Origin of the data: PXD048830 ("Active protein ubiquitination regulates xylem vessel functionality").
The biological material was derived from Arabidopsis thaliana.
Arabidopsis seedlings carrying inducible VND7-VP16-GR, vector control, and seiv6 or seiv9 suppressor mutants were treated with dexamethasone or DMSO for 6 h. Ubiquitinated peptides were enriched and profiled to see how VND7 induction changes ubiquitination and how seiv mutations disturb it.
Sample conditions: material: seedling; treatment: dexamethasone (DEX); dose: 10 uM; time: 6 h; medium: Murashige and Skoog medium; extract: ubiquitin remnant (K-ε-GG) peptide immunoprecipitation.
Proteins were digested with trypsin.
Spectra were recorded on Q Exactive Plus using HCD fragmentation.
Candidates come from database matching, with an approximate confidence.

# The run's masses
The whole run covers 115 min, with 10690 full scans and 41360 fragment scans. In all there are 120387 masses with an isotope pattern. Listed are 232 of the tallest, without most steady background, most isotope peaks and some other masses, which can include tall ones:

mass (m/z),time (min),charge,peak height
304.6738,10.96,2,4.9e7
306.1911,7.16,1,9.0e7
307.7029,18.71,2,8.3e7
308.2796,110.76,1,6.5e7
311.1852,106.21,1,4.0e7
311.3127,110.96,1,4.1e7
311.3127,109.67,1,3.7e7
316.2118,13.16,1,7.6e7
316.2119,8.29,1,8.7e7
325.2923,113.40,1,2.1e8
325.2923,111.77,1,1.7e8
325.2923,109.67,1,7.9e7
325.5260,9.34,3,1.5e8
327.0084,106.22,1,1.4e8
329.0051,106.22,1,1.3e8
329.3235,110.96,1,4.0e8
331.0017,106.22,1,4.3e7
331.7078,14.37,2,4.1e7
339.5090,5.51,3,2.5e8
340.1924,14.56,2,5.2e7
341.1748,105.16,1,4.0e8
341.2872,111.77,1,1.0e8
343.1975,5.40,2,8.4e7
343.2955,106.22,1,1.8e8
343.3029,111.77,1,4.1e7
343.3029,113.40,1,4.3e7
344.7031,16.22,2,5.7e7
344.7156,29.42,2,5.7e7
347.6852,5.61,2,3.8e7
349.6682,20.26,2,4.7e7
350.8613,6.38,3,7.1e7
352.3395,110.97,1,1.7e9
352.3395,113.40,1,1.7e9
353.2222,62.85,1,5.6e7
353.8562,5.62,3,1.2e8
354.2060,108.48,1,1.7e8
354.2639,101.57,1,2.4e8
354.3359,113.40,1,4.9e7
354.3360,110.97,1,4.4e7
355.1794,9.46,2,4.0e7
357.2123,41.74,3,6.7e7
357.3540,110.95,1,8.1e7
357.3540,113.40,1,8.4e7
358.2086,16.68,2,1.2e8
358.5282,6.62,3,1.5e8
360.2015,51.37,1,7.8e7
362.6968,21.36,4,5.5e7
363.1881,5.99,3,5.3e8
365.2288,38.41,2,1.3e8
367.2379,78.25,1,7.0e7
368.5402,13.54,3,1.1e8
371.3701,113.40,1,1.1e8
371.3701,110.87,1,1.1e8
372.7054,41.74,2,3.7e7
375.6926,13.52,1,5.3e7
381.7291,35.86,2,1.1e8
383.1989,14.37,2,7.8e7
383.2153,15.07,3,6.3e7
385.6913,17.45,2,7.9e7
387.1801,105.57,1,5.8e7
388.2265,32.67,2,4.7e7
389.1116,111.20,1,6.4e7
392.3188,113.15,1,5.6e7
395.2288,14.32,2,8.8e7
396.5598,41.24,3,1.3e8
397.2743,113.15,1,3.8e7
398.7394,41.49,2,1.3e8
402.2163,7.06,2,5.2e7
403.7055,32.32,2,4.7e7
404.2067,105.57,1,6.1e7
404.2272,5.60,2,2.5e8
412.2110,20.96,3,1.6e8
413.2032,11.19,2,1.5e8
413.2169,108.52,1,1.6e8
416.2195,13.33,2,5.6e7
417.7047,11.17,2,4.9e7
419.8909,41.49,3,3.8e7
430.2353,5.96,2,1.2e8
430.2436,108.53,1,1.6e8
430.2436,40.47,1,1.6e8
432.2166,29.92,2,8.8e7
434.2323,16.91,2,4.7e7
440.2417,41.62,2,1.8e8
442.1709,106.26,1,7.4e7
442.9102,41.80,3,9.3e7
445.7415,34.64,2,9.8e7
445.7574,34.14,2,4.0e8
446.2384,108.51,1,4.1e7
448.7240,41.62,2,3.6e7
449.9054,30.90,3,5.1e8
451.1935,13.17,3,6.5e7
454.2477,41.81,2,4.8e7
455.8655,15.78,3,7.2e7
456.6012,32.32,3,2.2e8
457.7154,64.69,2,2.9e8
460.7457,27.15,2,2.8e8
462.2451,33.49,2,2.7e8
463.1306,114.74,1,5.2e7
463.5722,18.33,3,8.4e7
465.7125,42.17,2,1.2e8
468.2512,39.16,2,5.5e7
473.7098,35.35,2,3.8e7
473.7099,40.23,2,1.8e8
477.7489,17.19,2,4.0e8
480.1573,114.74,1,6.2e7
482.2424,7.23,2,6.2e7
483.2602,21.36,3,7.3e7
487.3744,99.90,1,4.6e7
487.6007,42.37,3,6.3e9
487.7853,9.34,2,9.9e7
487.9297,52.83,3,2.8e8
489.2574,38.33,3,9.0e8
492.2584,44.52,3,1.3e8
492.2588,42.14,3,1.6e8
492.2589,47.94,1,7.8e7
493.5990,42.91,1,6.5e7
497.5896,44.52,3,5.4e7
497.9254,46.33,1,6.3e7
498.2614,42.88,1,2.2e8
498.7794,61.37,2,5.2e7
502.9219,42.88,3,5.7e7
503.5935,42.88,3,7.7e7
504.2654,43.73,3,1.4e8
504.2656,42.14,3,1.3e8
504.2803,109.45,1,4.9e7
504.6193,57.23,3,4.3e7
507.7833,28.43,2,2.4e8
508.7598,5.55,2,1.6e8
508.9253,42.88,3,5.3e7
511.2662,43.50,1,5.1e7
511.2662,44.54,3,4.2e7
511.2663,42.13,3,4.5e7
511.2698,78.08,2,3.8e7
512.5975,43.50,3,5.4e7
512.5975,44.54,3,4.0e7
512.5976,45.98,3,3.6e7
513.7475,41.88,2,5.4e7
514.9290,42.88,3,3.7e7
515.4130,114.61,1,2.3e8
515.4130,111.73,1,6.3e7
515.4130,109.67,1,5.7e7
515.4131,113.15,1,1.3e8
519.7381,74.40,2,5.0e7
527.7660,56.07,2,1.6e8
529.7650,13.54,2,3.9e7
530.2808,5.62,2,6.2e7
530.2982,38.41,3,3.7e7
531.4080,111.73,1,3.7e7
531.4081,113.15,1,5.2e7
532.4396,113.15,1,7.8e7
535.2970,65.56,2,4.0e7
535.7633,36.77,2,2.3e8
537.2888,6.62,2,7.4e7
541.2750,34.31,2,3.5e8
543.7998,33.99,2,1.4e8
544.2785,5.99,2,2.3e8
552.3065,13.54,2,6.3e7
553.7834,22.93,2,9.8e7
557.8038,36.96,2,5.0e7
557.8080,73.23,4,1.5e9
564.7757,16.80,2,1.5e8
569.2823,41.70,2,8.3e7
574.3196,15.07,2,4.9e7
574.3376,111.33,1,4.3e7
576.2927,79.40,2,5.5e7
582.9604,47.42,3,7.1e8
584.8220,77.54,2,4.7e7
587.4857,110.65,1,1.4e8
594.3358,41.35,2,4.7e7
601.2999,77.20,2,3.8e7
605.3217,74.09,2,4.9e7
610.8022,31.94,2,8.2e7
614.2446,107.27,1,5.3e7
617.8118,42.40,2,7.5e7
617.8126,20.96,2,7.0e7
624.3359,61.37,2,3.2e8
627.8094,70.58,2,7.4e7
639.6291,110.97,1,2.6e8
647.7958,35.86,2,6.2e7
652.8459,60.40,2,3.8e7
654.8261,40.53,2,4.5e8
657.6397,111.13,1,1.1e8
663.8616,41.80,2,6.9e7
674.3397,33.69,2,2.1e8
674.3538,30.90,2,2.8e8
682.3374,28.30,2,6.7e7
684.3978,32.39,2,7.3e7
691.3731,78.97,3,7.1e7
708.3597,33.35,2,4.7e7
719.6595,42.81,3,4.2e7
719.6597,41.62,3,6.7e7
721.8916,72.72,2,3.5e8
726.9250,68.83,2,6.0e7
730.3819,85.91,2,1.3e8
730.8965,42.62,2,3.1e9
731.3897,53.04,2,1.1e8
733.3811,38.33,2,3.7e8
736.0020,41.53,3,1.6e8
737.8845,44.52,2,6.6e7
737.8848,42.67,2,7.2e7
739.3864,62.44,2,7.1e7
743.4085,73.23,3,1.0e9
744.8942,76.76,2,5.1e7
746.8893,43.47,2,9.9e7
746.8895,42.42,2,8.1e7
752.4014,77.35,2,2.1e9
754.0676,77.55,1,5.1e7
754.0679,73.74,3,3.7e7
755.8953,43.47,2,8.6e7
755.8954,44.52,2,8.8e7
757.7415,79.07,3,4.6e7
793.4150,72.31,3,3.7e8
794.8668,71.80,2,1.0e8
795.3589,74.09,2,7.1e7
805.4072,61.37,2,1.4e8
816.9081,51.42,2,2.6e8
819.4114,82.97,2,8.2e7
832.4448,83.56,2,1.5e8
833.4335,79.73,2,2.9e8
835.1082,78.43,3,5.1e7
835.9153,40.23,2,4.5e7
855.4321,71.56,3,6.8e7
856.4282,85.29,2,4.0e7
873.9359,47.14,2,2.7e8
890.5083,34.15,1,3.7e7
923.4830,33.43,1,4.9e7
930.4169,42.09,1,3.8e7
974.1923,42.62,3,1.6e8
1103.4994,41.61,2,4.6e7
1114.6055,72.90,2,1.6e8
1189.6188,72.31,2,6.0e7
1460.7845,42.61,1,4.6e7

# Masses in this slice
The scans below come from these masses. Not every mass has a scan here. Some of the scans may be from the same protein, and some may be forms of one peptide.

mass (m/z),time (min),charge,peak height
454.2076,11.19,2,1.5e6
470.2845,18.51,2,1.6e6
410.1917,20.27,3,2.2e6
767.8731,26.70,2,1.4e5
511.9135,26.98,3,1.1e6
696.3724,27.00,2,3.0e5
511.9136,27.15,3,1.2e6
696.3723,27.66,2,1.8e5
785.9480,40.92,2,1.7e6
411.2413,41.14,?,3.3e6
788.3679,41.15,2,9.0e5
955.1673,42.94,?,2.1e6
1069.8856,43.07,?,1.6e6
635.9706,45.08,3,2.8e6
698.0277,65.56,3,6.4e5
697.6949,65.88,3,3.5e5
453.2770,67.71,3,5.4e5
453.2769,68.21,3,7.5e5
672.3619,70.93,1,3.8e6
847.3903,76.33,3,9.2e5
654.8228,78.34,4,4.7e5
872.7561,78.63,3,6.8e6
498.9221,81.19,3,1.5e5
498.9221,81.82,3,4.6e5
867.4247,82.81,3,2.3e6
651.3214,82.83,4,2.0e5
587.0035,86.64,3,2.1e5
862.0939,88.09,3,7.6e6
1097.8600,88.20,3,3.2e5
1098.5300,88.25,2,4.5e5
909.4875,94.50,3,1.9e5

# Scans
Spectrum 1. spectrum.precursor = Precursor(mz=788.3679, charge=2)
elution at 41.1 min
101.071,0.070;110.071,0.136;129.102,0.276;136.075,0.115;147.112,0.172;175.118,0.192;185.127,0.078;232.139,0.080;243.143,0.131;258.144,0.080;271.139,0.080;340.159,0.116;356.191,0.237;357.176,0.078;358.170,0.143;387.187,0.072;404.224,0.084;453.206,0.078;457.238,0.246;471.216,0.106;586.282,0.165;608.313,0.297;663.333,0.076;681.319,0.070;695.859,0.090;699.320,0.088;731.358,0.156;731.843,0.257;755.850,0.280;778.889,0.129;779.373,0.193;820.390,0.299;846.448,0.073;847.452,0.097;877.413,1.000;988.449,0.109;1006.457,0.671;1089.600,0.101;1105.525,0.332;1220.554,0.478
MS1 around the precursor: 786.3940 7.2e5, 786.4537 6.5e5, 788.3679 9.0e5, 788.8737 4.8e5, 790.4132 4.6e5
Best hit: [Acetyl]-AK[GG]DVEGPDGFQTR (90%)
Protein: Aquaporin PIP2-3 (PIP2-3, P30302)
Peaks accounted for: 101.071 -> immonium Q, 175.118 -> y1, 356.191 -> b2, 358.170 -> internal K[GG]D, 404.224 -> y3, 453.206 -> b3-18, 457.238 -> internal K[GG]DV, 471.216 -> b3, 586.282 -> internal K[GG]DVE, 608.313 -> y5, 681.319 -> b5-18, 731.843 -> y12(2+), 779.373 -> prec-18(2+), 820.390 -> y7, 877.413 -> y8, 988.449 -> y9-18, 1006.457 -> y9, 1105.525 -> y10, 1220.554 -> y11

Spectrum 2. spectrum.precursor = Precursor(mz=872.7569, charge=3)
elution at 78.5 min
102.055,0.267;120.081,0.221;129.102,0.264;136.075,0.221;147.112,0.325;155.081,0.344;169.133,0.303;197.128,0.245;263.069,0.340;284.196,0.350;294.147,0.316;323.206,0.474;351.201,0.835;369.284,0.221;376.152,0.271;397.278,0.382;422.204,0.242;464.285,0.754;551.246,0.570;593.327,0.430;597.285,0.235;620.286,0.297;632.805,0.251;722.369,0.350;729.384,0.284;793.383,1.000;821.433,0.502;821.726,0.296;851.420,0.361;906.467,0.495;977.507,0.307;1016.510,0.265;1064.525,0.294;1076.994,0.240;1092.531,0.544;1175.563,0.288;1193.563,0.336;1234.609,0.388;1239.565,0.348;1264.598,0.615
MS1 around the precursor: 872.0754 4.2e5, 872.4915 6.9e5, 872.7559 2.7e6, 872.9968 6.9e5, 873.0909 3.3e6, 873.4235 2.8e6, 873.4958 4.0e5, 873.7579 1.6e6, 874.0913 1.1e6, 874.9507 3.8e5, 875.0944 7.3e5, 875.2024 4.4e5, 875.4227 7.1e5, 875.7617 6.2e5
Best hit: PGPVIEEVNEEALM[Oxidation]DAIK[GG]EQM[Oxidation]K (99%)
Protein: Nascent polypeptide-associated complex subunit alpha-like protein 4 (At4g10480, Q9SZY1)
Peaks accounted for: 102.055 -> immonium E, 129.102 -> y1-18, 147.112 -> y1, 155.081 -> b2, 169.133 -> internal PV-28, 197.128 -> internal PV, 263.069 -> internal M[Oxidation]D, 294.147 -> y2, 323.206 -> a4, 351.201 -> b4, 376.152 -> internal LM[Oxidation]D, 422.204 -> y3, 464.285 -> b5, 551.246 -> y4, 593.327 -> b6, 620.286 -> y9(2+), 722.369 -> b7, 729.384 -> y5-64, 793.383 -> y5, 821.433 -> b8, 851.420 -> prec-64(3+), 906.467 -> y6, 977.507 -> y7, 1064.525 -> b10, 1076.994 -> y17(2+), 1092.531 -> y8, 1175.563 -> b11-18, 1193.563 -> b11, 1239.565 -> y9, 1264.598 -> b12

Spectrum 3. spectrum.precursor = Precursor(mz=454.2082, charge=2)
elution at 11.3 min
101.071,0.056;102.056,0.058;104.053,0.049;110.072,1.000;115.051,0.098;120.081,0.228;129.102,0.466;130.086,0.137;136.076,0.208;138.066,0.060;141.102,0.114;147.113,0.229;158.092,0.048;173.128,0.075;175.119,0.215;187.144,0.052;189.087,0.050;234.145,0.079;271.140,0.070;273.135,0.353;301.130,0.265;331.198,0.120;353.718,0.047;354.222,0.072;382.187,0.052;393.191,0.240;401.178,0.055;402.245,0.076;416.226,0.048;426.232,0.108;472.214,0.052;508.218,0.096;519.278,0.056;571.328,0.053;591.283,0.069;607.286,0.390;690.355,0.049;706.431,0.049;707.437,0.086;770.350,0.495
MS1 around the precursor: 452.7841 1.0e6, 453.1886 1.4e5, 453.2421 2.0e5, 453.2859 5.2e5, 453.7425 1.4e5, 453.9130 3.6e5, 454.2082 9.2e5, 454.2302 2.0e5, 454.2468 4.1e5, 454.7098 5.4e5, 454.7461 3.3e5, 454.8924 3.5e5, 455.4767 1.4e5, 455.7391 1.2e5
Best hit: HYVDMSR (99%)
Protein: Coatomer subunit delta (At5g05010, Q93Y22)
Peaks accounted for: 104.053 -> immonium M, 110.072 -> immonium H, 136.076 -> immonium Y, 158.092 -> y1-17, 175.119 -> y1, 273.135 -> a2, 301.130 -> b2, 382.187 -> b3-18, 393.191 -> y3, 508.218 -> y4, 607.286 -> y5, 770.350 -> y6

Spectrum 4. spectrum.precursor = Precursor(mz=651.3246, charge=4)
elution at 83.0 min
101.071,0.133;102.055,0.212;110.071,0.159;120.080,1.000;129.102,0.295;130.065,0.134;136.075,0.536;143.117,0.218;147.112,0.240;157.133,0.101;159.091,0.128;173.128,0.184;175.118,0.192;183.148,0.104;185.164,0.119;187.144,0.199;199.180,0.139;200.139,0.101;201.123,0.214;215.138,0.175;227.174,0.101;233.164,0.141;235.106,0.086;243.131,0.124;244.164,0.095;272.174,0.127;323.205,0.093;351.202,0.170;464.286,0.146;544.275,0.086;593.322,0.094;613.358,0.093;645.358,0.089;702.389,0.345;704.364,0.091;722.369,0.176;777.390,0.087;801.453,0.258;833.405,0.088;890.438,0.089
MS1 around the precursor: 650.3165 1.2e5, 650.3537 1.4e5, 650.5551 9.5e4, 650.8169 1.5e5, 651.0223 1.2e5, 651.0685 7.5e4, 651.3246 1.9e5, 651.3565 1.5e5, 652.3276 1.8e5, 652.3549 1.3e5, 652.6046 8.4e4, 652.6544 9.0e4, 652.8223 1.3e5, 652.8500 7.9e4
Best hit: PGPVIEEVNEEALM[Oxidation]DAIK[GG]EQMK as its M+2 isotope (85%)
Protein: Nascent polypeptide-associated complex subunit alpha-like protein 4 (At4g10480, Q9SZY1)
Peaks accounted for: 101.071 -> immonium Q, 102.055 -> immonium E, 129.102 -> y1-18, 147.112 -> y1, 323.205 -> a4, 351.202 -> b4, 464.286 -> b5, 593.322 -> b6, 722.369 -> b7, 777.390 -> y5

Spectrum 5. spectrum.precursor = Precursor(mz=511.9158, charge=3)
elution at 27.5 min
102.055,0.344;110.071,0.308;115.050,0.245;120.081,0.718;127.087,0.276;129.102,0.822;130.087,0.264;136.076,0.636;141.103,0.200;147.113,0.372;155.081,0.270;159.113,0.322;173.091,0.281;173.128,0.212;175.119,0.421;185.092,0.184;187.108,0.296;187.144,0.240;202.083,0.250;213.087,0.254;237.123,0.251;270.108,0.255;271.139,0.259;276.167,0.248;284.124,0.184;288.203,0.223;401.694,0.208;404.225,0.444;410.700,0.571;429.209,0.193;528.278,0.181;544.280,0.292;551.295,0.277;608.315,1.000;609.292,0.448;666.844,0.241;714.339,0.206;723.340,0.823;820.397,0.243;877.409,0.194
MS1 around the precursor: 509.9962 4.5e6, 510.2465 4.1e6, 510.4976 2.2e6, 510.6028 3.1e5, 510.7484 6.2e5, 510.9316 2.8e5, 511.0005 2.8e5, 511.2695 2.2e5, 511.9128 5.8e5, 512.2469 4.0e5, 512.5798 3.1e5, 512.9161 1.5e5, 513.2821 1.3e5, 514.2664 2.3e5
Against scan 1, the neutral mass is about 42.00 Da lighter. Shared peaks include scan 1's y1, y3, y5, y7 and y8.
Best hit: AK[GG]DVEGPDGFQTR (99%)
Protein: Aquaporin PIP2-3 (PIP2-3, P30302)
Peaks accounted for: 102.055 -> immonium E, 120.081 -> immonium F, 127.087 -> internal GP-28, 155.081 -> internal GP, 175.119 -> y1, 185.092 -> internal PD-28, 213.087 -> internal PD, 270.108 -> internal GPD, 276.167 -> y2, 284.124 -> internal EGP, 401.694 -> y7-18(2+), 404.225 -> y3, 410.700 -> y7(2+), 429.209 -> b3, 528.278 -> b4, 551.295 -> y4, 608.315 -> y5, 714.339 -> b6, 723.340 -> y6, 820.397 -> y7, 877.409 -> y8

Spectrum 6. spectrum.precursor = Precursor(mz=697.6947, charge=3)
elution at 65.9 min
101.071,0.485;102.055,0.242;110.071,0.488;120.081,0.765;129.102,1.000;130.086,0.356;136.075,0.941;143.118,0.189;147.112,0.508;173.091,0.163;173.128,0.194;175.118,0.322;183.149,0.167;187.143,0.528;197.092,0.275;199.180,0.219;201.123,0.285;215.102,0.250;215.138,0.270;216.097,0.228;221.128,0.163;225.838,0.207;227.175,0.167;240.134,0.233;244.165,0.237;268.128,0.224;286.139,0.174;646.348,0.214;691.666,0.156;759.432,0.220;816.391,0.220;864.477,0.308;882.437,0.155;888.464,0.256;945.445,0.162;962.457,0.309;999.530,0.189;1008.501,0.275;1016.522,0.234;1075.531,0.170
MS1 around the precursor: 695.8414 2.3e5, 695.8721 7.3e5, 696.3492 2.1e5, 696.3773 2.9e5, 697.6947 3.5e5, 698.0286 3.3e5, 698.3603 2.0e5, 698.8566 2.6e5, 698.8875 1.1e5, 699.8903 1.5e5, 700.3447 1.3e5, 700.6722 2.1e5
Best hit: KLDDFQSQLQELQK[GG]EK (85%)
Protein: 65-kDa microtubule-associated protein 1 (MAP65-1, Q9FLP0)
Peaks accounted for: 101.071 -> immonium Q, 102.055 -> immonium E, 120.081 -> immonium F, 129.102 -> y1-18, 130.086 -> y1-17, 147.112 -> y1, 646.348 -> y4, 759.432 -> y5, 816.391 -> b7-18, 888.464 -> y6, 945.445 -> b8-17, 962.457 -> b8, 999.530 -> y7-17, 1016.522 -> y7, 1075.531 -> b9

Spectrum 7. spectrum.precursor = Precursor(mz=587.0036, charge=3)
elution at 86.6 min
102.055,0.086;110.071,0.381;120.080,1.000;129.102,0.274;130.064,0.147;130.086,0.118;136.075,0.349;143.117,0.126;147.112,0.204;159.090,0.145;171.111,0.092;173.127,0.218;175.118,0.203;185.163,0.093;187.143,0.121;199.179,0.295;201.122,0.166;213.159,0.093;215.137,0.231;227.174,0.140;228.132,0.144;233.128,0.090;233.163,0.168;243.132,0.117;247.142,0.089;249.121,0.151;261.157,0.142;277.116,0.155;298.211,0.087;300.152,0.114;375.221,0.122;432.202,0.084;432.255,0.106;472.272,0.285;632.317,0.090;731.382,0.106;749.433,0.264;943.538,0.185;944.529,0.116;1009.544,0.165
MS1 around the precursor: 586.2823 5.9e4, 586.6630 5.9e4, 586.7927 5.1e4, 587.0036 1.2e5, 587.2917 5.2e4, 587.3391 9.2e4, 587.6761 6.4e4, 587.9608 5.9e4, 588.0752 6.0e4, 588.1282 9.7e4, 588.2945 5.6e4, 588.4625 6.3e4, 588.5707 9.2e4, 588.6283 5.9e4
Best hit: IEGLLAAFPK[GG]LVGMGK as its M+1 isotope (45%) / IEGLLAAFPKLVGMGK[GG] as its M+1 isotope (5%)
These differ only in where the modification sits.
Protein: Coatomer subunit delta (At5g05010, Q93Y22), if the peptide is right
Peaks accounted for under the best match: 102.055 -> immonium E, 120.080 -> immonium F, 129.102 -> y1-18, 130.086 -> y1-17, 147.112 -> y1, 215.137 -> a2, 243.132 -> b2, 298.211 -> internal LLA, 300.152 -> b3, 472.272 -> y8(2+), 943.538 -> y8

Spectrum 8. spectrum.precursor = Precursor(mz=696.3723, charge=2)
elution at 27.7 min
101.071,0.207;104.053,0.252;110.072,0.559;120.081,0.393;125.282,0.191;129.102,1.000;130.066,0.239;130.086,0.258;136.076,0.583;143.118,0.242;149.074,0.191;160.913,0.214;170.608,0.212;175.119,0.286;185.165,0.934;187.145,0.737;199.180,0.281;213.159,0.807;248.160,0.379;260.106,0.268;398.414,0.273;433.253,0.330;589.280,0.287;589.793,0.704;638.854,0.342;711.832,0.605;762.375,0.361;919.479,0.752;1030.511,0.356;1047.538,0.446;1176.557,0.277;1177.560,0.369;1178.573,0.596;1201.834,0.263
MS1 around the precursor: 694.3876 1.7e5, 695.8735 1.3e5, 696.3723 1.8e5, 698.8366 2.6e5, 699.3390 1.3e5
Best hit: LVMQSK[GG]INDTK as its M+1 isotope (90%)
Protein: Coatomer subunit delta (At5g05010, Q93Y22)
Peaks accounted for: 101.071 -> immonium Q, 104.053 -> immonium M, 129.102 -> y1-18, 130.086 -> y1-17, 185.165 -> a2, 213.159 -> b2, 248.160 -> y2, 589.793 -> y9(2+), 919.479 -> y7, 1030.511 -> y8-17, 1047.538 -> y8, 1178.573 -> y9

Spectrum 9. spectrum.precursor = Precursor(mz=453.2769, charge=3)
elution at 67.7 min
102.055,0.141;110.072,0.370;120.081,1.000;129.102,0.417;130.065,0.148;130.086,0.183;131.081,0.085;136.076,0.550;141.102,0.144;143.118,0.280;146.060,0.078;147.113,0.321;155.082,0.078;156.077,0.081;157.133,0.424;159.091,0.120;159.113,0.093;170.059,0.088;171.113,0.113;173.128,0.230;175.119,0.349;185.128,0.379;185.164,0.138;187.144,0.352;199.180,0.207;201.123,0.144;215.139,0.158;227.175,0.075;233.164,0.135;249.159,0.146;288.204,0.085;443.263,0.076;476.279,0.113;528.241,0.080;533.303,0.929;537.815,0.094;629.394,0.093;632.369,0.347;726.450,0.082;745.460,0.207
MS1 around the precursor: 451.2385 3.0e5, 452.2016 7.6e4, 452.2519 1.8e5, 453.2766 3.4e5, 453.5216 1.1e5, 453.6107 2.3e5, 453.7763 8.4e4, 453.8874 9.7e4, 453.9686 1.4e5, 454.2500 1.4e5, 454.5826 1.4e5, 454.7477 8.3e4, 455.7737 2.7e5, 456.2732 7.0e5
Best hit: LAVSK[GG]LVGSLTR (99%)
Protein: Coatomer subunit gamma (At4g34450, Q0WW26)
Peaks accounted for: 157.133 -> a2, 175.119 -> y1, 185.128 -> b2, 443.263 -> internal SK[GG]L, 476.279 -> y4, 533.303 -> y5, 537.815 -> y9(2+), 632.369 -> y6, 726.450 -> b6, 745.460 -> y7

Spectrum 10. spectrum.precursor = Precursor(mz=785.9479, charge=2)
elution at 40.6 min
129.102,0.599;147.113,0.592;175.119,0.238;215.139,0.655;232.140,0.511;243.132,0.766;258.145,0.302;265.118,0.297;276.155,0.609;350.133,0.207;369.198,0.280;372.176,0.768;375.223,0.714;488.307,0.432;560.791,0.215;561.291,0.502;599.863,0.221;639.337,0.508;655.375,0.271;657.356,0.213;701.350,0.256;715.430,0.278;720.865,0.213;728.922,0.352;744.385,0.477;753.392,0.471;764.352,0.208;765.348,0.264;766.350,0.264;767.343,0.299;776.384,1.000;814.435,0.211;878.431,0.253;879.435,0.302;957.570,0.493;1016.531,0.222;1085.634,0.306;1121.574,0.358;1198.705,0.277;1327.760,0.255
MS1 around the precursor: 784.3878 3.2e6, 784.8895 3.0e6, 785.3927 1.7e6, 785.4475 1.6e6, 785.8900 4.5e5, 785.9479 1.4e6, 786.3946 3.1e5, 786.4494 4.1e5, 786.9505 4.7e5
Best hit: IEELQK[GG]QVIVEK as its M+1 isotope (99%)
Protein: Actin-depolymerizing factor 3 (ADF3, Q9ZSK4)
Peaks accounted for: 129.102 -> y1-18, 147.113 -> y1, 215.139 -> a2, 243.132 -> b2, 258.145 -> y2-18, 276.155 -> y2, 372.176 -> b3, 375.223 -> y3, 488.307 -> y4, 599.863 -> y9(2+), 655.375 -> y10-18(2+), 715.430 -> y6, 957.570 -> y7, 1085.634 -> y8, 1198.705 -> y9, 1327.760 -> y10

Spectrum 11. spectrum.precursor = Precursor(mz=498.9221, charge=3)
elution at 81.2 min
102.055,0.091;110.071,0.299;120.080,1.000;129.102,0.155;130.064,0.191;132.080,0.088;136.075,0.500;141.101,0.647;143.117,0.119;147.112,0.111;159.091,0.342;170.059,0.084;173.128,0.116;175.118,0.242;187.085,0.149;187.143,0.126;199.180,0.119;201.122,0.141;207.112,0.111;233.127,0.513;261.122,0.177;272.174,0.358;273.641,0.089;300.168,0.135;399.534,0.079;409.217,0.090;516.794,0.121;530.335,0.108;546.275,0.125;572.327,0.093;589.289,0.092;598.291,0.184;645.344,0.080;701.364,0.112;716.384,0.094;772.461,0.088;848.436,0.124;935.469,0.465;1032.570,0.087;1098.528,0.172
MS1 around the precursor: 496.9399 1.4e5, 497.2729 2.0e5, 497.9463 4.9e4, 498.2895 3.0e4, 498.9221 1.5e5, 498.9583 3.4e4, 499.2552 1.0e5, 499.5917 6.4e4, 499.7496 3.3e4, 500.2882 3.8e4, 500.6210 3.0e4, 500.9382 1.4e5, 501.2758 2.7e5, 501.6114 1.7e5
Best hit: IWPYSFEFHLR (98%)
Protein: glucose-6-phosphate 1-epimerase (At4g23730, A0A1P8B8W1)
Peaks accounted for: 102.055 -> immonium E, 110.071 -> immonium H, 120.080 -> immonium F, 136.075 -> immonium Y, 159.091 -> immonium W, 175.118 -> y1, 233.127 -> internal PY-28, 261.122 -> internal PY, 272.174 -> a2, 300.168 -> b2, 572.327 -> y4, 589.289 -> y9-18(2+), 598.291 -> y9(2+), 701.364 -> y5, 848.436 -> y6, 935.469 -> y7, 1098.528 -> y8

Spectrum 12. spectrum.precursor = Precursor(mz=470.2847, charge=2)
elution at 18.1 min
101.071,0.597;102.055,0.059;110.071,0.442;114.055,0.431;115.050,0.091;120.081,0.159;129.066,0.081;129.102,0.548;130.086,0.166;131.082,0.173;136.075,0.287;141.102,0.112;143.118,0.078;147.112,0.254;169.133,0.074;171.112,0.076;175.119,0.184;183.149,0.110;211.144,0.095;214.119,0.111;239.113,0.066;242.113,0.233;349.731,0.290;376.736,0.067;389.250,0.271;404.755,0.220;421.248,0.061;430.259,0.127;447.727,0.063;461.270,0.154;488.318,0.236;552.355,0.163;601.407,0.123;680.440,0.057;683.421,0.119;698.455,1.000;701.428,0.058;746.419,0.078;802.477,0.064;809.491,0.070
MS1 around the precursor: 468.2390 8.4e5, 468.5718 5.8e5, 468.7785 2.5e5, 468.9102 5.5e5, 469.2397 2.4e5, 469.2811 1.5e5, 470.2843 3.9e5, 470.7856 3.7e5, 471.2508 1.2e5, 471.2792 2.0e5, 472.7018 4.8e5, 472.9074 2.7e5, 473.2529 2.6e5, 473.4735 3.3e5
Best hit: [Acetyl]-AQPLVK[GG]K (99%)
Protein: Coatomer subunit gamma (At4g34450, Q0WW26)
Peaks accounted for: 101.071 -> immonium Q, 114.055 -> b1, 129.102 -> y1-18, 130.086 -> y1-17, 147.112 -> y1, 183.149 -> internal PL-28, 211.144 -> internal PL, 214.119 -> a2, 242.113 -> b2, 349.731 -> y5(2+), 389.250 -> y2, 488.318 -> y3, 601.407 -> y4, 698.455 -> y5, 809.491 -> y6-17

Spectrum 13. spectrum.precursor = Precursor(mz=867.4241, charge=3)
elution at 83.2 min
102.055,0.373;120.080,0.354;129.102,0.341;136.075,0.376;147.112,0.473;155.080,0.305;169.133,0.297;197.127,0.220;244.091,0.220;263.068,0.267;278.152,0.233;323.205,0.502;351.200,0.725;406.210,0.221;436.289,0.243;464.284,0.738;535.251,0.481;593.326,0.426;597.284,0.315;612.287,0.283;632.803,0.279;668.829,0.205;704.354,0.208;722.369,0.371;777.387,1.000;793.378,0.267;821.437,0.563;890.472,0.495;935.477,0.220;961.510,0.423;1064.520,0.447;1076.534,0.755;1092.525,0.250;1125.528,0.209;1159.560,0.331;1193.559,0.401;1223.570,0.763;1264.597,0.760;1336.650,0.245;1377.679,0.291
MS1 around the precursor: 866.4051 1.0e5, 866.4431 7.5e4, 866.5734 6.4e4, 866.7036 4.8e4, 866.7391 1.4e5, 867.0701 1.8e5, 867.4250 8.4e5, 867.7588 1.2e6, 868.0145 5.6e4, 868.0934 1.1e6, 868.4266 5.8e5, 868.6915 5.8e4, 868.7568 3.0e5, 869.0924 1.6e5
Against scan 2, this peptide measures about 16.00 Da lighter. Recurring here: scan 2's b5, b6, b7, b8, b10, b11, b12 and y1. Shifted by that mass: scan 2's y2 to 278.152, y3 to 406.210, y4 to 535.251, y5 to 777.387, y6 to 890.472.
Best hit: PGPVIEEVNEEALM[Oxidation]DAIK[GG]EQMK (99%)
Protein: Nascent polypeptide-associated complex subunit alpha-like protein 4 (At4g10480, Q9SZY1)
Peaks accounted for: 102.055 -> immonium E, 129.102 -> y1-18, 147.112 -> y1, 155.080 -> b2, 169.133 -> internal PV-28, 197.127 -> internal PV, 244.091 -> internal NE, 263.068 -> internal M[Oxidation]D, 278.152 -> y2, 323.205 -> a4, 351.200 -> b4, 406.210 -> y3, 436.289 -> a5, 464.284 -> b5, 535.251 -> y4, 593.326 -> b6, 612.287 -> y9(2+), 668.829 -> y10(2+), 704.354 -> y11(2+), 722.369 -> b7, 777.387 -> y5, 821.437 -> b8, 890.472 -> y6, 935.477 -> b9, 961.510 -> y7, 1064.520 -> b10, 1076.534 -> y8, 1125.528 -> y18(2+), 1193.559 -> b11, 1223.570 -> y9, 1264.597 -> b12, 1336.650 -> y10, 1377.679 -> b13

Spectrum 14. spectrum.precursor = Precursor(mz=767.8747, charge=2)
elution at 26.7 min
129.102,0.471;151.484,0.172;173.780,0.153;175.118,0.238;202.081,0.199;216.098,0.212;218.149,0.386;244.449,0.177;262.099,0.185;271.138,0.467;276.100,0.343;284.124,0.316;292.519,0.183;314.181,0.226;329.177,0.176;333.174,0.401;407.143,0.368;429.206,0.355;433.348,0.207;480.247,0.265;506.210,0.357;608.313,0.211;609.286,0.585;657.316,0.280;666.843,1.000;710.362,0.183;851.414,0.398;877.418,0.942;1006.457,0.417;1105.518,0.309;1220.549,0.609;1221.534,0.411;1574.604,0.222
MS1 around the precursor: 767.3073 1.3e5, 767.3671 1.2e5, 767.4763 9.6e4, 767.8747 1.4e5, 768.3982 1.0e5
Best hit: AK[GG]DVEGPDGFQTR as its M+1 isotope (99%)
Protein: Aquaporin PIP2-3 (PIP2-3, P30302)
Peaks accounted for: 175.118 -> y1, 284.124 -> internal EGP, 314.181 -> b2, 429.206 -> b3, 608.313 -> y5, 657.316 -> b5, 877.418 -> y8, 1006.457 -> y9, 1105.518 -> y10, 1220.549 -> y11

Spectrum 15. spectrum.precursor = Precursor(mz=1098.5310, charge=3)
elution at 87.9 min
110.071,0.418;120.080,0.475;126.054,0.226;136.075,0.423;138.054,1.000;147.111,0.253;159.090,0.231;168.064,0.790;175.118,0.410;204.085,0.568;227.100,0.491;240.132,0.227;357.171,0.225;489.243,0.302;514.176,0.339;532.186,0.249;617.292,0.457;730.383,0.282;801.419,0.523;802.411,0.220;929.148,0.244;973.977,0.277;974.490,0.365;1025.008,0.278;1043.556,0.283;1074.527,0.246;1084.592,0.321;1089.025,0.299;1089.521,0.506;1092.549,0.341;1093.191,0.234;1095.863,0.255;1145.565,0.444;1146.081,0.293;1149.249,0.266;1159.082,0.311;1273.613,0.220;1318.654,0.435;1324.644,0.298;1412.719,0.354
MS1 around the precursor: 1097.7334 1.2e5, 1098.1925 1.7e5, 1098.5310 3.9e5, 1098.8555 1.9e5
Best hit: ADEDTIDELIETGNSEQIFQK[GG]AIQEQGR as its M+2 isotope (85%)
Protein: Syntaxin-132 (SYP132, Q8VZU2)
Peaks accounted for: 120.080 -> immonium F, 175.118 -> y1, 489.243 -> y4, 514.176 -> b5-18, 532.186 -> b5, 617.292 -> y5, 730.383 -> y6, 801.419 -> y7, 973.977 -> y16(2+), 1043.556 -> y8, 1089.025 -> y18(2+), 1089.521 -> y18(2+) isotope, 1145.565 -> y19(2+)

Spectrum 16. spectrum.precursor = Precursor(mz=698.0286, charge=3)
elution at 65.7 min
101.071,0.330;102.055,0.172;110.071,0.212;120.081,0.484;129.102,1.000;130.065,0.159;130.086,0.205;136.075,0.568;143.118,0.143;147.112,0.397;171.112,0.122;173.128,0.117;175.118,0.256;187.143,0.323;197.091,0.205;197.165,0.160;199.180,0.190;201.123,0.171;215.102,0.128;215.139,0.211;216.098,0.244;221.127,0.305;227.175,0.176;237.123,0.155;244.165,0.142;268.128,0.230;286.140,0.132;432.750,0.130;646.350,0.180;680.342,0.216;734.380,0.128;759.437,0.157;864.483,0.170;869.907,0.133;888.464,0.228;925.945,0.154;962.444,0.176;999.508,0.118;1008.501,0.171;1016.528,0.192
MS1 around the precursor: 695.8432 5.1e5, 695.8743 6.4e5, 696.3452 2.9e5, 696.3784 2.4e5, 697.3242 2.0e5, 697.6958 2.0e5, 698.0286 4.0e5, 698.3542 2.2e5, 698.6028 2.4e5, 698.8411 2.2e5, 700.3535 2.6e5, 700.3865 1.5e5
Best hit: KLDDFQSQLQELQK[GG]EK as its M+1 isotope (85%)
Protein: 65-kDa microtubule-associated protein 1 (MAP65-1, Q9FLP0)
Peaks accounted for: 101.071 -> immonium Q, 102.055 -> immonium E, 120.081 -> immonium F, 129.102 -> y1-18, 130.065 -> y2-17(2+), 130.086 -> y1-17, 147.112 -> y1, 646.350 -> y4, 759.437 -> y5, 888.464 -> y6, 962.444 -> b8, 999.508 -> y7-17, 1016.528 -> y7

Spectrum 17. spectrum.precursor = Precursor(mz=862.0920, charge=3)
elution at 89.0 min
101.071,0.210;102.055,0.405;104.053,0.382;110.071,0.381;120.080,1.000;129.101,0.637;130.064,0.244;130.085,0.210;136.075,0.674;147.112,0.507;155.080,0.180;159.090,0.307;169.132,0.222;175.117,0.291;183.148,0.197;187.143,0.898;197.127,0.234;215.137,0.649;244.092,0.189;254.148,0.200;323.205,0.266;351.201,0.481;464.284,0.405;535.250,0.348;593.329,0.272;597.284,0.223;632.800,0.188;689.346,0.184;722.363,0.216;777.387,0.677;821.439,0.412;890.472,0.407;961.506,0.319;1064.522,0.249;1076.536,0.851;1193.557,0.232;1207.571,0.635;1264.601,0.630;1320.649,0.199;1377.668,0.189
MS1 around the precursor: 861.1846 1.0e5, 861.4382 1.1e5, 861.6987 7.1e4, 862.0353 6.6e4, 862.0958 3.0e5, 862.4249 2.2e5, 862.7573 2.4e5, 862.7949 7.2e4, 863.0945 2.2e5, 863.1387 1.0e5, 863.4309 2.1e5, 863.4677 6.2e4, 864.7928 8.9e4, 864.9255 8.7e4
Compared with scan 13, the neutral mass is about 16.00 Da lighter. Recurring here: that scan's b12, b13, y1, y4, y5, y6, y7 and y8. Shifted by that mass: that scan's y9 to 1207.571, y10 to 1320.649.
Best hit: PGPVIEEVNEEALMDAIK[GG]EQMK (99%)
Protein: Nascent polypeptide-associated complex subunit alpha-like protein 4 (At4g10480, Q9SZY1)
Peaks accounted for: 101.071 -> immonium Q, 102.055 -> immonium E, 104.053 -> immonium M, 129.101 -> y1-18, 130.085 -> y1-17, 147.112 -> y1, 155.080 -> b2, 169.132 -> internal PV-28, 197.127 -> internal PV, 244.092 -> internal NE, 254.148 -> internal GPV, 323.205 -> a4, 351.201 -> b4, 464.284 -> b5, 535.250 -> y4, 593.329 -> b6, 722.363 -> b7, 777.387 -> y5, 821.439 -> b8, 890.472 -> y6, 961.506 -> y7, 1064.522 -> b10, 1076.536 -> y8, 1193.557 -> b11, 1207.571 -> y9, 1264.601 -> b12, 1320.649 -> y10, 1377.668 -> b13

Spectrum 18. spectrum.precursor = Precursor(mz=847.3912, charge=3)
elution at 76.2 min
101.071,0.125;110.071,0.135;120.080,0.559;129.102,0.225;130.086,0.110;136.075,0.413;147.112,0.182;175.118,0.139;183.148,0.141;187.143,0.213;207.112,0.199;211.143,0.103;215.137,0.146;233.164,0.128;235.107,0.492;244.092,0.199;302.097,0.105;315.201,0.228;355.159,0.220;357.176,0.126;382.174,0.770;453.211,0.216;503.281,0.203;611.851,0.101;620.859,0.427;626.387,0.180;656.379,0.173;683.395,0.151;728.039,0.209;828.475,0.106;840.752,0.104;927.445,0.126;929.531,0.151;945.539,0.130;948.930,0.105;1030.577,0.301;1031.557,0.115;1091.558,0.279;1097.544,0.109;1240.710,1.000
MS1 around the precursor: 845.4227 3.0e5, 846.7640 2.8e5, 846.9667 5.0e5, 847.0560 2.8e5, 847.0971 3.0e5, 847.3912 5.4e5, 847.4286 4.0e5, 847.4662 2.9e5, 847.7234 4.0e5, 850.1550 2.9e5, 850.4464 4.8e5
Best hit: EGDVELGEQQGGDQGLEDFFK[GG]K as its M+1 isotope (75%)
Protein: Syntaxin-132 (SYP132, Q8VZU2), if the peptide is right
Peaks accounted for: 101.071 -> immonium Q, 120.080 -> immonium F, 129.102 -> y1-18, 130.086 -> y1-17, 147.112 -> y1, 302.097 -> b3, 683.395 -> y4, 927.445 -> y6, 948.930 -> y16(2+), 1097.544 -> y8

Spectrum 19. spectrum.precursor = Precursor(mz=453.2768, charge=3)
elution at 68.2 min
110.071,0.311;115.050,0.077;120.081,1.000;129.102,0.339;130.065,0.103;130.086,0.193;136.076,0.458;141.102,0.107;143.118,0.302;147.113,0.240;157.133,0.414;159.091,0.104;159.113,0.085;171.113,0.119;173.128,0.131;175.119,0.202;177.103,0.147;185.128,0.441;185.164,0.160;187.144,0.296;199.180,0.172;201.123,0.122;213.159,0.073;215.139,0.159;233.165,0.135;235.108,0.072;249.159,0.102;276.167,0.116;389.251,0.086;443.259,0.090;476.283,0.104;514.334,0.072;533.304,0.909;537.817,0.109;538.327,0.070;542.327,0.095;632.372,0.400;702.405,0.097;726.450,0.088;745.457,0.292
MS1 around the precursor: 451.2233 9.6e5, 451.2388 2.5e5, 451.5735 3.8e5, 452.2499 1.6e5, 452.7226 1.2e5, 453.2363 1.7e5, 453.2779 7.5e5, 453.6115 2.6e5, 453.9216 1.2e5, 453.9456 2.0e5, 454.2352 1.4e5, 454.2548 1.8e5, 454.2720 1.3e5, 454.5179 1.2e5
Same precursor as scan 9. Recurring here: scan 9's b2, b6, y1, y4, y5, y6, y7 and y9(2+).
Best hit: LAVSK[GG]LVGSLTR (99%)
Protein: Coatomer subunit gamma (At4g34450, Q0WW26)
Peaks accounted for: 157.133 -> a2, 175.119 -> y1, 185.128 -> b2, 276.167 -> y2, 389.251 -> y3, 443.259 -> internal SK[GG]L, 476.283 -> y4, 533.304 -> y5, 537.817 -> y9(2+), 542.327 -> internal VSK[GG]L, 632.372 -> y6, 726.450 -> b6, 745.457 -> y7

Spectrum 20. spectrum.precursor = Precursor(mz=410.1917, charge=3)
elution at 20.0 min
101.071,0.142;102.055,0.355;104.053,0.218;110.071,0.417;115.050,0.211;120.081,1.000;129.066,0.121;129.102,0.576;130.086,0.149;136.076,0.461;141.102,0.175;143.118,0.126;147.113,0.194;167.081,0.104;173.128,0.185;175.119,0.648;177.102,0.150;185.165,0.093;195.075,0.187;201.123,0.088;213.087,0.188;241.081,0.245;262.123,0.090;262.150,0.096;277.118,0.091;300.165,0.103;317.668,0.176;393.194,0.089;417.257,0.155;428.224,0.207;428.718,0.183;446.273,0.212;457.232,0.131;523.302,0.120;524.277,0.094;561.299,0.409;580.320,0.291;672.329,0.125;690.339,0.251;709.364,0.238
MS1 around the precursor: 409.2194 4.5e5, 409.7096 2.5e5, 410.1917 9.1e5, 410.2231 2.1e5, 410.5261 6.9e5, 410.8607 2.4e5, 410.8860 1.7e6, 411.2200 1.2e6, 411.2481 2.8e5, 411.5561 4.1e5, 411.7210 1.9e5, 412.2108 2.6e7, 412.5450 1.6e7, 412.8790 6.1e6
Best hit: EEGGFEYK[GG]R (99%)
Protein: Coatomer subunit gamma (At4g34450, Q0WW26)
Peaks accounted for: 102.055 -> a1, 115.050 -> internal GG, 120.081 -> immonium F, 136.076 -> immonium Y, 175.119 -> y1, 241.081 -> b2-18, 277.118 -> internal FE, 417.257 -> y2, 428.718 -> y5(2+), 457.232 -> y6(2+), 580.320 -> y3, 709.364 -> y4

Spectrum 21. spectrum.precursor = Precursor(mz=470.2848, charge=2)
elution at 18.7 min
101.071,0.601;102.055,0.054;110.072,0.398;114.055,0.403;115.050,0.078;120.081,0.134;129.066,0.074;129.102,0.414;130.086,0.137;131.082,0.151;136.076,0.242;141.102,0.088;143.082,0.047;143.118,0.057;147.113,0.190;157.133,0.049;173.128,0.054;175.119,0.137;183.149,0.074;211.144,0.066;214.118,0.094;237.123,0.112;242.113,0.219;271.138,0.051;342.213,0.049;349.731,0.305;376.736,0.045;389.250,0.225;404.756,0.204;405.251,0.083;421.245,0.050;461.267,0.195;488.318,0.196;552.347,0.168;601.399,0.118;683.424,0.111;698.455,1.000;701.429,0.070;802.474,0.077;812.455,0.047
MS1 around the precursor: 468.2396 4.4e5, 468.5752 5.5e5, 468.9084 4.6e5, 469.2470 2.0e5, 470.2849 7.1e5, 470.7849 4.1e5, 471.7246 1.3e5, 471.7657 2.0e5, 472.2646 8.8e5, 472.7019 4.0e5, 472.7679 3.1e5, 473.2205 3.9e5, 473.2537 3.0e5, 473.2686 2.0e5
Same precursor as scan 12. Shared peaks include that scan's b1, b2, y1, y2, y3, y4, y5 and y5(2+).
Best hit: [Acetyl]-AQPLVK[GG]K (99%)
Protein: Coatomer subunit gamma (At4g34450, Q0WW26)
Peaks accounted for: 101.071 -> immonium Q, 114.055 -> b1, 129.102 -> y1-18, 130.086 -> y1-17, 147.113 -> y1, 183.149 -> internal PL-28, 211.144 -> internal PL, 214.118 -> a2, 242.113 -> b2, 342.213 -> internal VK[GG], 349.731 -> y5(2+), 389.250 -> y2, 405.251 -> y6-17(2+), 488.318 -> y3, 552.347 -> internal PLVK[GG], 601.399 -> y4, 698.455 -> y5

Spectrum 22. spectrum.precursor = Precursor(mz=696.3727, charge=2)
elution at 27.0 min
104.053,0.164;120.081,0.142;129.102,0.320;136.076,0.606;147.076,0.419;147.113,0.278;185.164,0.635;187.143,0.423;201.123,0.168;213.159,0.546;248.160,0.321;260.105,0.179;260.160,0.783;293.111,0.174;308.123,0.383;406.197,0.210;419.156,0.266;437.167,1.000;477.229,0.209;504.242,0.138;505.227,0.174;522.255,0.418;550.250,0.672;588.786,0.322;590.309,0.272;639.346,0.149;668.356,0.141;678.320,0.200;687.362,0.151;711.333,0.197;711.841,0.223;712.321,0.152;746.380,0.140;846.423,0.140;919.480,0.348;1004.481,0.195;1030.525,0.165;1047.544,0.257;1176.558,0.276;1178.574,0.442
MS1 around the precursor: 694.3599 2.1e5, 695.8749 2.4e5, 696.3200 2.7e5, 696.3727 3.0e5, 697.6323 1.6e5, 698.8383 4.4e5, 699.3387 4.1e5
Best hit: LVMQSK[GG]INDTK as its M+1 isotope (99%)
Protein: Coatomer subunit delta (At5g05010, Q93Y22)
Peaks accounted for: 104.053 -> immonium M, 129.102 -> y1-18, 147.113 -> y1, 185.164 -> a2, 213.159 -> b2, 248.160 -> y2, 477.229 -> y4, 590.309 -> y5, 687.362 -> prec-17(2+), 919.480 -> y7, 1030.525 -> y8-17, 1047.544 -> y8, 1178.574 -> y9

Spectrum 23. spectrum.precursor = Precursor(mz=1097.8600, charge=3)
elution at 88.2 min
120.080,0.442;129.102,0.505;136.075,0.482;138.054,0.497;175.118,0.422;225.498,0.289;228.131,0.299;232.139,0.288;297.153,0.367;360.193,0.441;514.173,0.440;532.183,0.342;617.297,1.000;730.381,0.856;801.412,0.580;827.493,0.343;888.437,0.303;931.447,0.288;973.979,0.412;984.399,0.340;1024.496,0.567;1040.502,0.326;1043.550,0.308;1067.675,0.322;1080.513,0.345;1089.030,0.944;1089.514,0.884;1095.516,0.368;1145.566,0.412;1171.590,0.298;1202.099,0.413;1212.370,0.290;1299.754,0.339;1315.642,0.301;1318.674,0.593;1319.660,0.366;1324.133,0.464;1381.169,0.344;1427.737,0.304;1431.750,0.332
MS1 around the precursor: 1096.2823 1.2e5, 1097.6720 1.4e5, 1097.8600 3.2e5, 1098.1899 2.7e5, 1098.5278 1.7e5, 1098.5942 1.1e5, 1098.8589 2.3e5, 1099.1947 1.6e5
Best hit: ADEDTIDELIETGNSEQIFQK[GG]AIQEQGR (99%)
Protein: Syntaxin-132 (SYP132, Q8VZU2)
Peaks accounted for: 120.080 -> immonium F, 175.118 -> y1, 232.139 -> y2, 360.193 -> y3, 514.173 -> b5-18, 532.183 -> b5, 617.297 -> y5, 730.381 -> y6, 801.412 -> y7, 888.437 -> y14(2+), 973.979 -> y16(2+), 984.399 -> b9-18, 1024.496 -> y17(2+), 1043.550 -> y8, 1080.513 -> y18-17(2+), 1089.030 -> y18(2+), 1145.566 -> y19(2+), 1171.590 -> y9, 1202.099 -> y20(2+), 1315.642 -> y22-17(2+), 1318.674 -> y10, 1324.133 -> y22(2+), 1431.750 -> y11

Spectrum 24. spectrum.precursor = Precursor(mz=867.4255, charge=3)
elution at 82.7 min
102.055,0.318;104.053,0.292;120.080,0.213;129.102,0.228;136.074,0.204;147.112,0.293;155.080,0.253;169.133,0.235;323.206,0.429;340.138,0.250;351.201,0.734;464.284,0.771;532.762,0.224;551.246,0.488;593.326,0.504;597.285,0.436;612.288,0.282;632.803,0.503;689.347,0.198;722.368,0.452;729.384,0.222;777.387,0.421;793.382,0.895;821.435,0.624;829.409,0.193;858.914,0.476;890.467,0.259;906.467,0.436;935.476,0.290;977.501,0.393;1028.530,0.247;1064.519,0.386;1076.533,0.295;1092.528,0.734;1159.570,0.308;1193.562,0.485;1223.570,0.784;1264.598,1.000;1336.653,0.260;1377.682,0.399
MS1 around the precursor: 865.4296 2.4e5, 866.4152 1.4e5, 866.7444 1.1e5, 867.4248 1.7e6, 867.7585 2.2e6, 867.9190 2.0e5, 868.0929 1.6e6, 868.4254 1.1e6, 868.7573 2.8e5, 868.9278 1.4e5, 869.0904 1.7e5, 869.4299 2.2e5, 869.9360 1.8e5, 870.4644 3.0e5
The same precursor as scan 13. A modification may sit on another residue here, which would move the fragments between the two sites. The peaks in common include scan 13's b10, b11, b12, b13, y1, y9, y9(2+) and y10.
Best hit: PGPVIEEVNEEALMDAIK[GG]EQM[Oxidation]K (99%)
Protein: Nascent polypeptide-associated complex subunit alpha-like protein 4 (At4g10480, Q9SZY1)
Peaks accounted for: 102.055 -> immonium E, 104.053 -> immonium M, 129.102 -> y1-18, 147.112 -> y1, 155.080 -> b2, 323.206 -> a4, 351.201 -> b4, 464.284 -> b5, 551.246 -> y4, 593.326 -> b6, 612.288 -> y9(2+), 722.368 -> b7, 729.384 -> y5-64, 793.382 -> y5, 821.435 -> b8, 906.467 -> y6, 935.476 -> b9, 977.501 -> y7, 1028.530 -> y8-64, 1064.519 -> b10, 1092.528 -> y8, 1159.570 -> y9-64, 1193.562 -> b11, 1223.570 -> y9, 1264.598 -> b12, 1336.653 -> y10, 1377.682 -> b13

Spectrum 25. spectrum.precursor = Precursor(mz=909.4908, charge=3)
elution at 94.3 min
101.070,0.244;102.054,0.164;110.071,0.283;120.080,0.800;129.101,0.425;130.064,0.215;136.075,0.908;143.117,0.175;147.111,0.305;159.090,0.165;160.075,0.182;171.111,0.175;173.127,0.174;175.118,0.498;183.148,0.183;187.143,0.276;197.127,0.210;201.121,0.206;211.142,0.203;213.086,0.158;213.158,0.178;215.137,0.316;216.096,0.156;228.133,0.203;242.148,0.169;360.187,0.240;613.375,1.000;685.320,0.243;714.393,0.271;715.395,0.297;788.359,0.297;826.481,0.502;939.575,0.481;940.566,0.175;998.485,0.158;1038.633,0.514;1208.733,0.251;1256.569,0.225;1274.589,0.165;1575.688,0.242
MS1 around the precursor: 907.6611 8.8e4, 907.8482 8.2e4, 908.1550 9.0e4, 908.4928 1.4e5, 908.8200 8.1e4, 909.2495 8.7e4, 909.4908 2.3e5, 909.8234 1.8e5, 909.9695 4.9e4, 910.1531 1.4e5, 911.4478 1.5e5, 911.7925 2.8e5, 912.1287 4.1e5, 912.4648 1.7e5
Best hit: IGASSIDLDDADTLMGIVLNVPVK[GG]R (90%)
Protein: Josephin-like protein (At2g29640, O82391)
Peaks accounted for: 143.117 -> a2, 171.111 -> b2, 175.118 -> y1, 216.096 -> internal GAS, 242.148 -> b3, 613.375 -> y4, 826.481 -> y6, 939.575 -> y7, 1038.633 -> y8, 1208.733 -> y10, 1256.569 -> b13-18, 1575.688 -> b16

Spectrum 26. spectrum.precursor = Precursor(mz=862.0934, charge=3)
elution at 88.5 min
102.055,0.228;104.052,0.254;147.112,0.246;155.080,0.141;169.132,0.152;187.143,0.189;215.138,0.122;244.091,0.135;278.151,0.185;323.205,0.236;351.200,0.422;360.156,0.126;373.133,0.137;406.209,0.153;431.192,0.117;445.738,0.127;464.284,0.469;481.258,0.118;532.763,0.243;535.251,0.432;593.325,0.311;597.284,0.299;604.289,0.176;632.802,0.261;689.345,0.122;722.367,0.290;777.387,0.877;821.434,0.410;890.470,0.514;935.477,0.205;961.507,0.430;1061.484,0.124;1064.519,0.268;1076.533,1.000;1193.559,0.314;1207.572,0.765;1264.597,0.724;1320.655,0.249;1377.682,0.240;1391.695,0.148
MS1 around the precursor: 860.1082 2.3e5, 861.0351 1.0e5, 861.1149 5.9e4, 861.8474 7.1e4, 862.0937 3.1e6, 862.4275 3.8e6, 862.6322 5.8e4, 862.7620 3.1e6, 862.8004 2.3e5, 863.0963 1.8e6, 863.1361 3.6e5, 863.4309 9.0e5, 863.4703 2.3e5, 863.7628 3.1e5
The same precursor as scan 17. Shared peaks include scan 17's y1, y4, y5, y6, y7, y8, y9 and y10.
Best hit: PGPVIEEVNEEALMDAIK[GG]EQMK (99%)
Protein: Nascent polypeptide-associated complex subunit alpha-like protein 4 (At4g10480, Q9SZY1)
Peaks accounted for: 102.055 -> immonium E, 104.052 -> immonium M, 147.112 -> y1, 155.080 -> b2, 244.091 -> internal NE, 278.151 -> y2, 323.205 -> a4, 351.200 -> b4, 360.156 -> internal LMD, 373.133 -> internal NEE, 406.209 -> y3, 431.192 -> internal ALMD, 445.738 -> y6(2+), 464.284 -> b5, 481.258 -> y7(2+), 535.251 -> y4, 593.325 -> b6, 604.289 -> y9(2+), 722.367 -> b7, 777.387 -> y5, 821.434 -> b8, 890.470 -> y6, 935.477 -> b9, 961.507 -> y7, 1064.519 -> b10, 1076.533 -> y8, 1193.559 -> b11, 1207.572 -> y9, 1264.597 -> b12, 1320.655 -> y10, 1377.682 -> b13, 1391.695 -> y11

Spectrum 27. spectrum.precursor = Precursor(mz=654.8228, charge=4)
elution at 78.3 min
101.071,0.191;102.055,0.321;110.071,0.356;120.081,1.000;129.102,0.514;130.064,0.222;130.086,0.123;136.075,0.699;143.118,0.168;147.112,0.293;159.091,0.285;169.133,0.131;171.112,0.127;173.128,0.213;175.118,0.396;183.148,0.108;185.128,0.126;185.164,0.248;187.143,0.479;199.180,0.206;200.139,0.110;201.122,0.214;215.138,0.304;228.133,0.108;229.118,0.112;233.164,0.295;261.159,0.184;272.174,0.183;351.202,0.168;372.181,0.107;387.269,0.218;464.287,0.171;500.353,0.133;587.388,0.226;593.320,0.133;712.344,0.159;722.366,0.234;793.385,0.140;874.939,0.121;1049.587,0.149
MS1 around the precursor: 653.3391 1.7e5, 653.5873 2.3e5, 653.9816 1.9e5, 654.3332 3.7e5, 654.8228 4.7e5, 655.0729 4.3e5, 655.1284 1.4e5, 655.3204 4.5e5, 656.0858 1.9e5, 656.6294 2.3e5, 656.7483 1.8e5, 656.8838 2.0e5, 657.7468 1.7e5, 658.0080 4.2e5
Same neutral mass as scan 2, in a different charge state and at about the same time. The peaks in common include scan 2's b4, b5, b6, b7, y1 and y5.
Best hit: PGPVIEEVNEEALM[Oxidation]DAIK[GG]EQM[Oxidation]K (90%)
Protein: Nascent polypeptide-associated complex subunit alpha-like protein 4 (At4g10480, Q9SZY1)
Peaks accounted for: 101.071 -> immonium Q, 102.055 -> immonium E, 129.102 -> y1-18, 130.086 -> y1-17, 147.112 -> y1, 351.202 -> b4, 464.287 -> b5, 593.320 -> b6, 712.344 -> y11(2+), 722.366 -> b7, 793.385 -> y5

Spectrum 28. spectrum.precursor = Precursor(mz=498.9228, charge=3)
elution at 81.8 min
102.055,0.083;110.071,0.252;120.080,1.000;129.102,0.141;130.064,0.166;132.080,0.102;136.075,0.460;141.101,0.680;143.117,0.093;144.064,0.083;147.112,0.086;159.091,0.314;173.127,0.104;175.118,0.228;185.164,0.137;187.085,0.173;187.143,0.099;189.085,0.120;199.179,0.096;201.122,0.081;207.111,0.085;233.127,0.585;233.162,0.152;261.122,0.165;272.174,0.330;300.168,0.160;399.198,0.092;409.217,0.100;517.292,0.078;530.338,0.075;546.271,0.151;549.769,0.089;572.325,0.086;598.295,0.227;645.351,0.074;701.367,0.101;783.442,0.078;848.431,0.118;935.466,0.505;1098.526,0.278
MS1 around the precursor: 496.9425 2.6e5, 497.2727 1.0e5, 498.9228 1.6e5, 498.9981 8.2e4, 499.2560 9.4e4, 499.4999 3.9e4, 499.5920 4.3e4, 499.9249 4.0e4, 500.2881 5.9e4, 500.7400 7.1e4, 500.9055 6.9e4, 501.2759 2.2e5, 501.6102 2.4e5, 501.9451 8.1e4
Same precursor as scan 11. The peaks in common include that scan's b2, y1, y4, y5, y6, y7, y8 and y9(2+).
Best hit: IWPYSFEFHLR (99%)
Protein: glucose-6-phosphate 1-epimerase (At4g23730, A0A1P8B8W1)
Peaks accounted for: 102.055 -> immonium E, 110.071 -> immonium H, 120.080 -> immonium F, 136.075 -> immonium Y, 159.091 -> immonium W, 175.118 -> y1, 233.127 -> internal PY-28, 261.122 -> internal PY, 272.174 -> a2, 300.168 -> b2, 399.198 -> y9(3+), 549.769 -> y8(2+), 572.325 -> y4, 598.295 -> y9(2+), 701.367 -> y5, 848.431 -> y6, 935.466 -> y7, 1098.526 -> y8

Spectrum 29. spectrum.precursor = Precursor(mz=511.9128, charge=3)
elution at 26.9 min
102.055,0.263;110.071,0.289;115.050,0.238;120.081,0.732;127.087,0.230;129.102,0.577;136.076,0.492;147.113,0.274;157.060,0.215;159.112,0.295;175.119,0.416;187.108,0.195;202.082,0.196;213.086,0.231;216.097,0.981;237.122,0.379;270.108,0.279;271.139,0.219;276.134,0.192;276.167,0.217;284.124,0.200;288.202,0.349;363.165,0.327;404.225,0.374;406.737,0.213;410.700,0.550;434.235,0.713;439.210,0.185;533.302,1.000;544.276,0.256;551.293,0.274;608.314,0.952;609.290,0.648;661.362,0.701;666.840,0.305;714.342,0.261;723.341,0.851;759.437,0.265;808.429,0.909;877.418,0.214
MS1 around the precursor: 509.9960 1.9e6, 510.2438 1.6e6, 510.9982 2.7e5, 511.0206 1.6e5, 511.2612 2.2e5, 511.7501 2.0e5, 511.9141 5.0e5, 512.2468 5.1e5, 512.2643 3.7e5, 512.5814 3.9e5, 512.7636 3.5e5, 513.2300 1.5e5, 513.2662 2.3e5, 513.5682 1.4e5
Same precursor as scan 5. Shared peaks include that scan's y1, y2, y3, y4, y5, y6, y7(2+) and y8.
Best hit: AK[GG]DVEGPDGFQTR (99%)
Protein: Aquaporin PIP2-3 (PIP2-3, P30302)
Peaks accounted for: 102.055 -> immonium E, 120.081 -> immonium F, 175.119 -> y1, 270.108 -> internal GPD, 276.167 -> y2, 284.124 -> internal EGP, 404.225 -> y3, 410.700 -> y7(2+), 439.210 -> y8(2+), 551.293 -> y4, 608.314 -> y5, 714.342 -> b6, 723.341 -> y6, 877.418 -> y8
Probably mixed in: TNFQVTTGR, charge 2, m/z 512.26; its peaks: 216.097 -> b2, 363.165 -> b3, 434.235 -> y4, 533.302 -> y5, 661.362 -> y6, 808.429 -> y7

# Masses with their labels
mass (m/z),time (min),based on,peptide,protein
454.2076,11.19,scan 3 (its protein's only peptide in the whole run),HYVDMSR,At5g05010 (rests on one peptide)
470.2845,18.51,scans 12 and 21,[Acetyl]-AQPLVK[GG]K,At4g34450
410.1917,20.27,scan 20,EEGGFEYK[GG]R,At4g34450
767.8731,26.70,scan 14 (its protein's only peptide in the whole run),AK[GG]DVEGPDGFQTR as its M+1 isotope,PIP2-3 (rests on one peptide)
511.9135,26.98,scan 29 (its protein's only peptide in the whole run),AK[GG]DVEGPDGFQTR,PIP2-3 (rests on one peptide)
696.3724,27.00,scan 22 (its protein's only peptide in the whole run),LVMQSK[GG]INDTK as its M+1 isotope,At5g05010 (rests on one peptide)
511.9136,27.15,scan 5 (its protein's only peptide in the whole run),AK[GG]DVEGPDGFQTR,PIP2-3 (rests on one peptide)
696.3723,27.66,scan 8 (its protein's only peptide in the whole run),LVMQSK[GG]INDTK as its M+1 isotope,At5g05010 (rests on one peptide)
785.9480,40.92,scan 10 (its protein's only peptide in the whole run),IEELQK[GG]QVIVEK as its M+1 isotope,ADF3 (rests on one peptide)
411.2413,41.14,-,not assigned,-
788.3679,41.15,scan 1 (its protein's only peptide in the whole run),[Acetyl]-AK[GG]DVEGPDGFQTR,PIP2-3 (rests on one peptide)
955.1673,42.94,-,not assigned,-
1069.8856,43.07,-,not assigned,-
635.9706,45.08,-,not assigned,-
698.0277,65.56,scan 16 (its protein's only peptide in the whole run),KLDDFQSQLQELQK[GG]EK as its M+1 isotope,MAP65-1 (rests on one peptide)
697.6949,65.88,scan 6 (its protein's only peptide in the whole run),KLDDFQSQLQELQK[GG]EK,MAP65-1 (rests on one peptide)
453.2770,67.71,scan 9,LAVSK[GG]LVGSLTR,At4g34450
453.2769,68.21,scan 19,LAVSK[GG]LVGSLTR,At4g34450
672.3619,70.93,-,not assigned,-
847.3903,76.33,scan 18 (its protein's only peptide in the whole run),EGDVELGEQQGGDQGLEDFFK[GG]K as its M+1 isotope (uncertain),"SYP132, if the peptide is right (rests on one peptide)"
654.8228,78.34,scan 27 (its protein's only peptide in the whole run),PGPVIEEVNEEALM[Oxidation]DAIK[GG]EQM[Oxidation]K,At4g10480 (rests on one peptide)
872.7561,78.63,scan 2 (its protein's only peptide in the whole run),PGPVIEEVNEEALM[Oxidation]DAIK[GG]EQM[Oxidation]K,At4g10480 (rests on one peptide)
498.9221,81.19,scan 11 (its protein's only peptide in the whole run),IWPYSFEFHLR,glucose-6-phosphate 1-epimerase (A0A1P8B8W1) (rests on one peptide)
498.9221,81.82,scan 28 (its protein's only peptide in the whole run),IWPYSFEFHLR,glucose-6-phosphate 1-epimerase (A0A1P8B8W1) (rests on one peptide)
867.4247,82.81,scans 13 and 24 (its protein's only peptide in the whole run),PGPVIEEVNEEALM[Oxidation]DAIK[GG]EQMK,At4g10480 (rests on one peptide)
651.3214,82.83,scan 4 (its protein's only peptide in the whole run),PGPVIEEVNEEALM[Oxidation]DAIK[GG]EQMK as its M+2 isotope,At4g10480 (rests on one peptide)
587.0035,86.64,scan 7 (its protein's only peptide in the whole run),IEGLLAAFPK[GG]LVGMGK as its M+1 isotope (only a guess),"At5g05010, if the peptide is right (rests on one peptide)"
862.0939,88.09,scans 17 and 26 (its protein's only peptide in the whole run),PGPVIEEVNEEALMDAIK[GG]EQMK,At4g10480 (rests on one peptide)
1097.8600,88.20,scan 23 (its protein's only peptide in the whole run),ADEDTIDELIETGNSEQIFQK[GG]AIQEQGR,SYP132 (rests on one peptide)
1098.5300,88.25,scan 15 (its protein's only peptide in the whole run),ADEDTIDELIETGNSEQIFQK[GG]AIQEQGR as its M+2 isotope,SYP132 (rests on one peptide)
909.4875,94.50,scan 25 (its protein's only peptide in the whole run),IGASSIDLDDADTLMGIVLNVPVK[GG]R,At2g29640 (rests on one peptide)

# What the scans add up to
- Scans 3, 8 and 22: 2 peptides of Coatomer subunit delta (At5g05010, Q93Y22). These scans cover residues 20-26 and 146-156 of its 527 residues. Scan 7 may belong here too.
- Scans 9, 12, 19, 20 and 21: 3 peptides of Coatomer subunit gamma (At4g34450, Q0WW26). These scans cover residues 2-8, 211-222 and 412-420 of its 886 residues.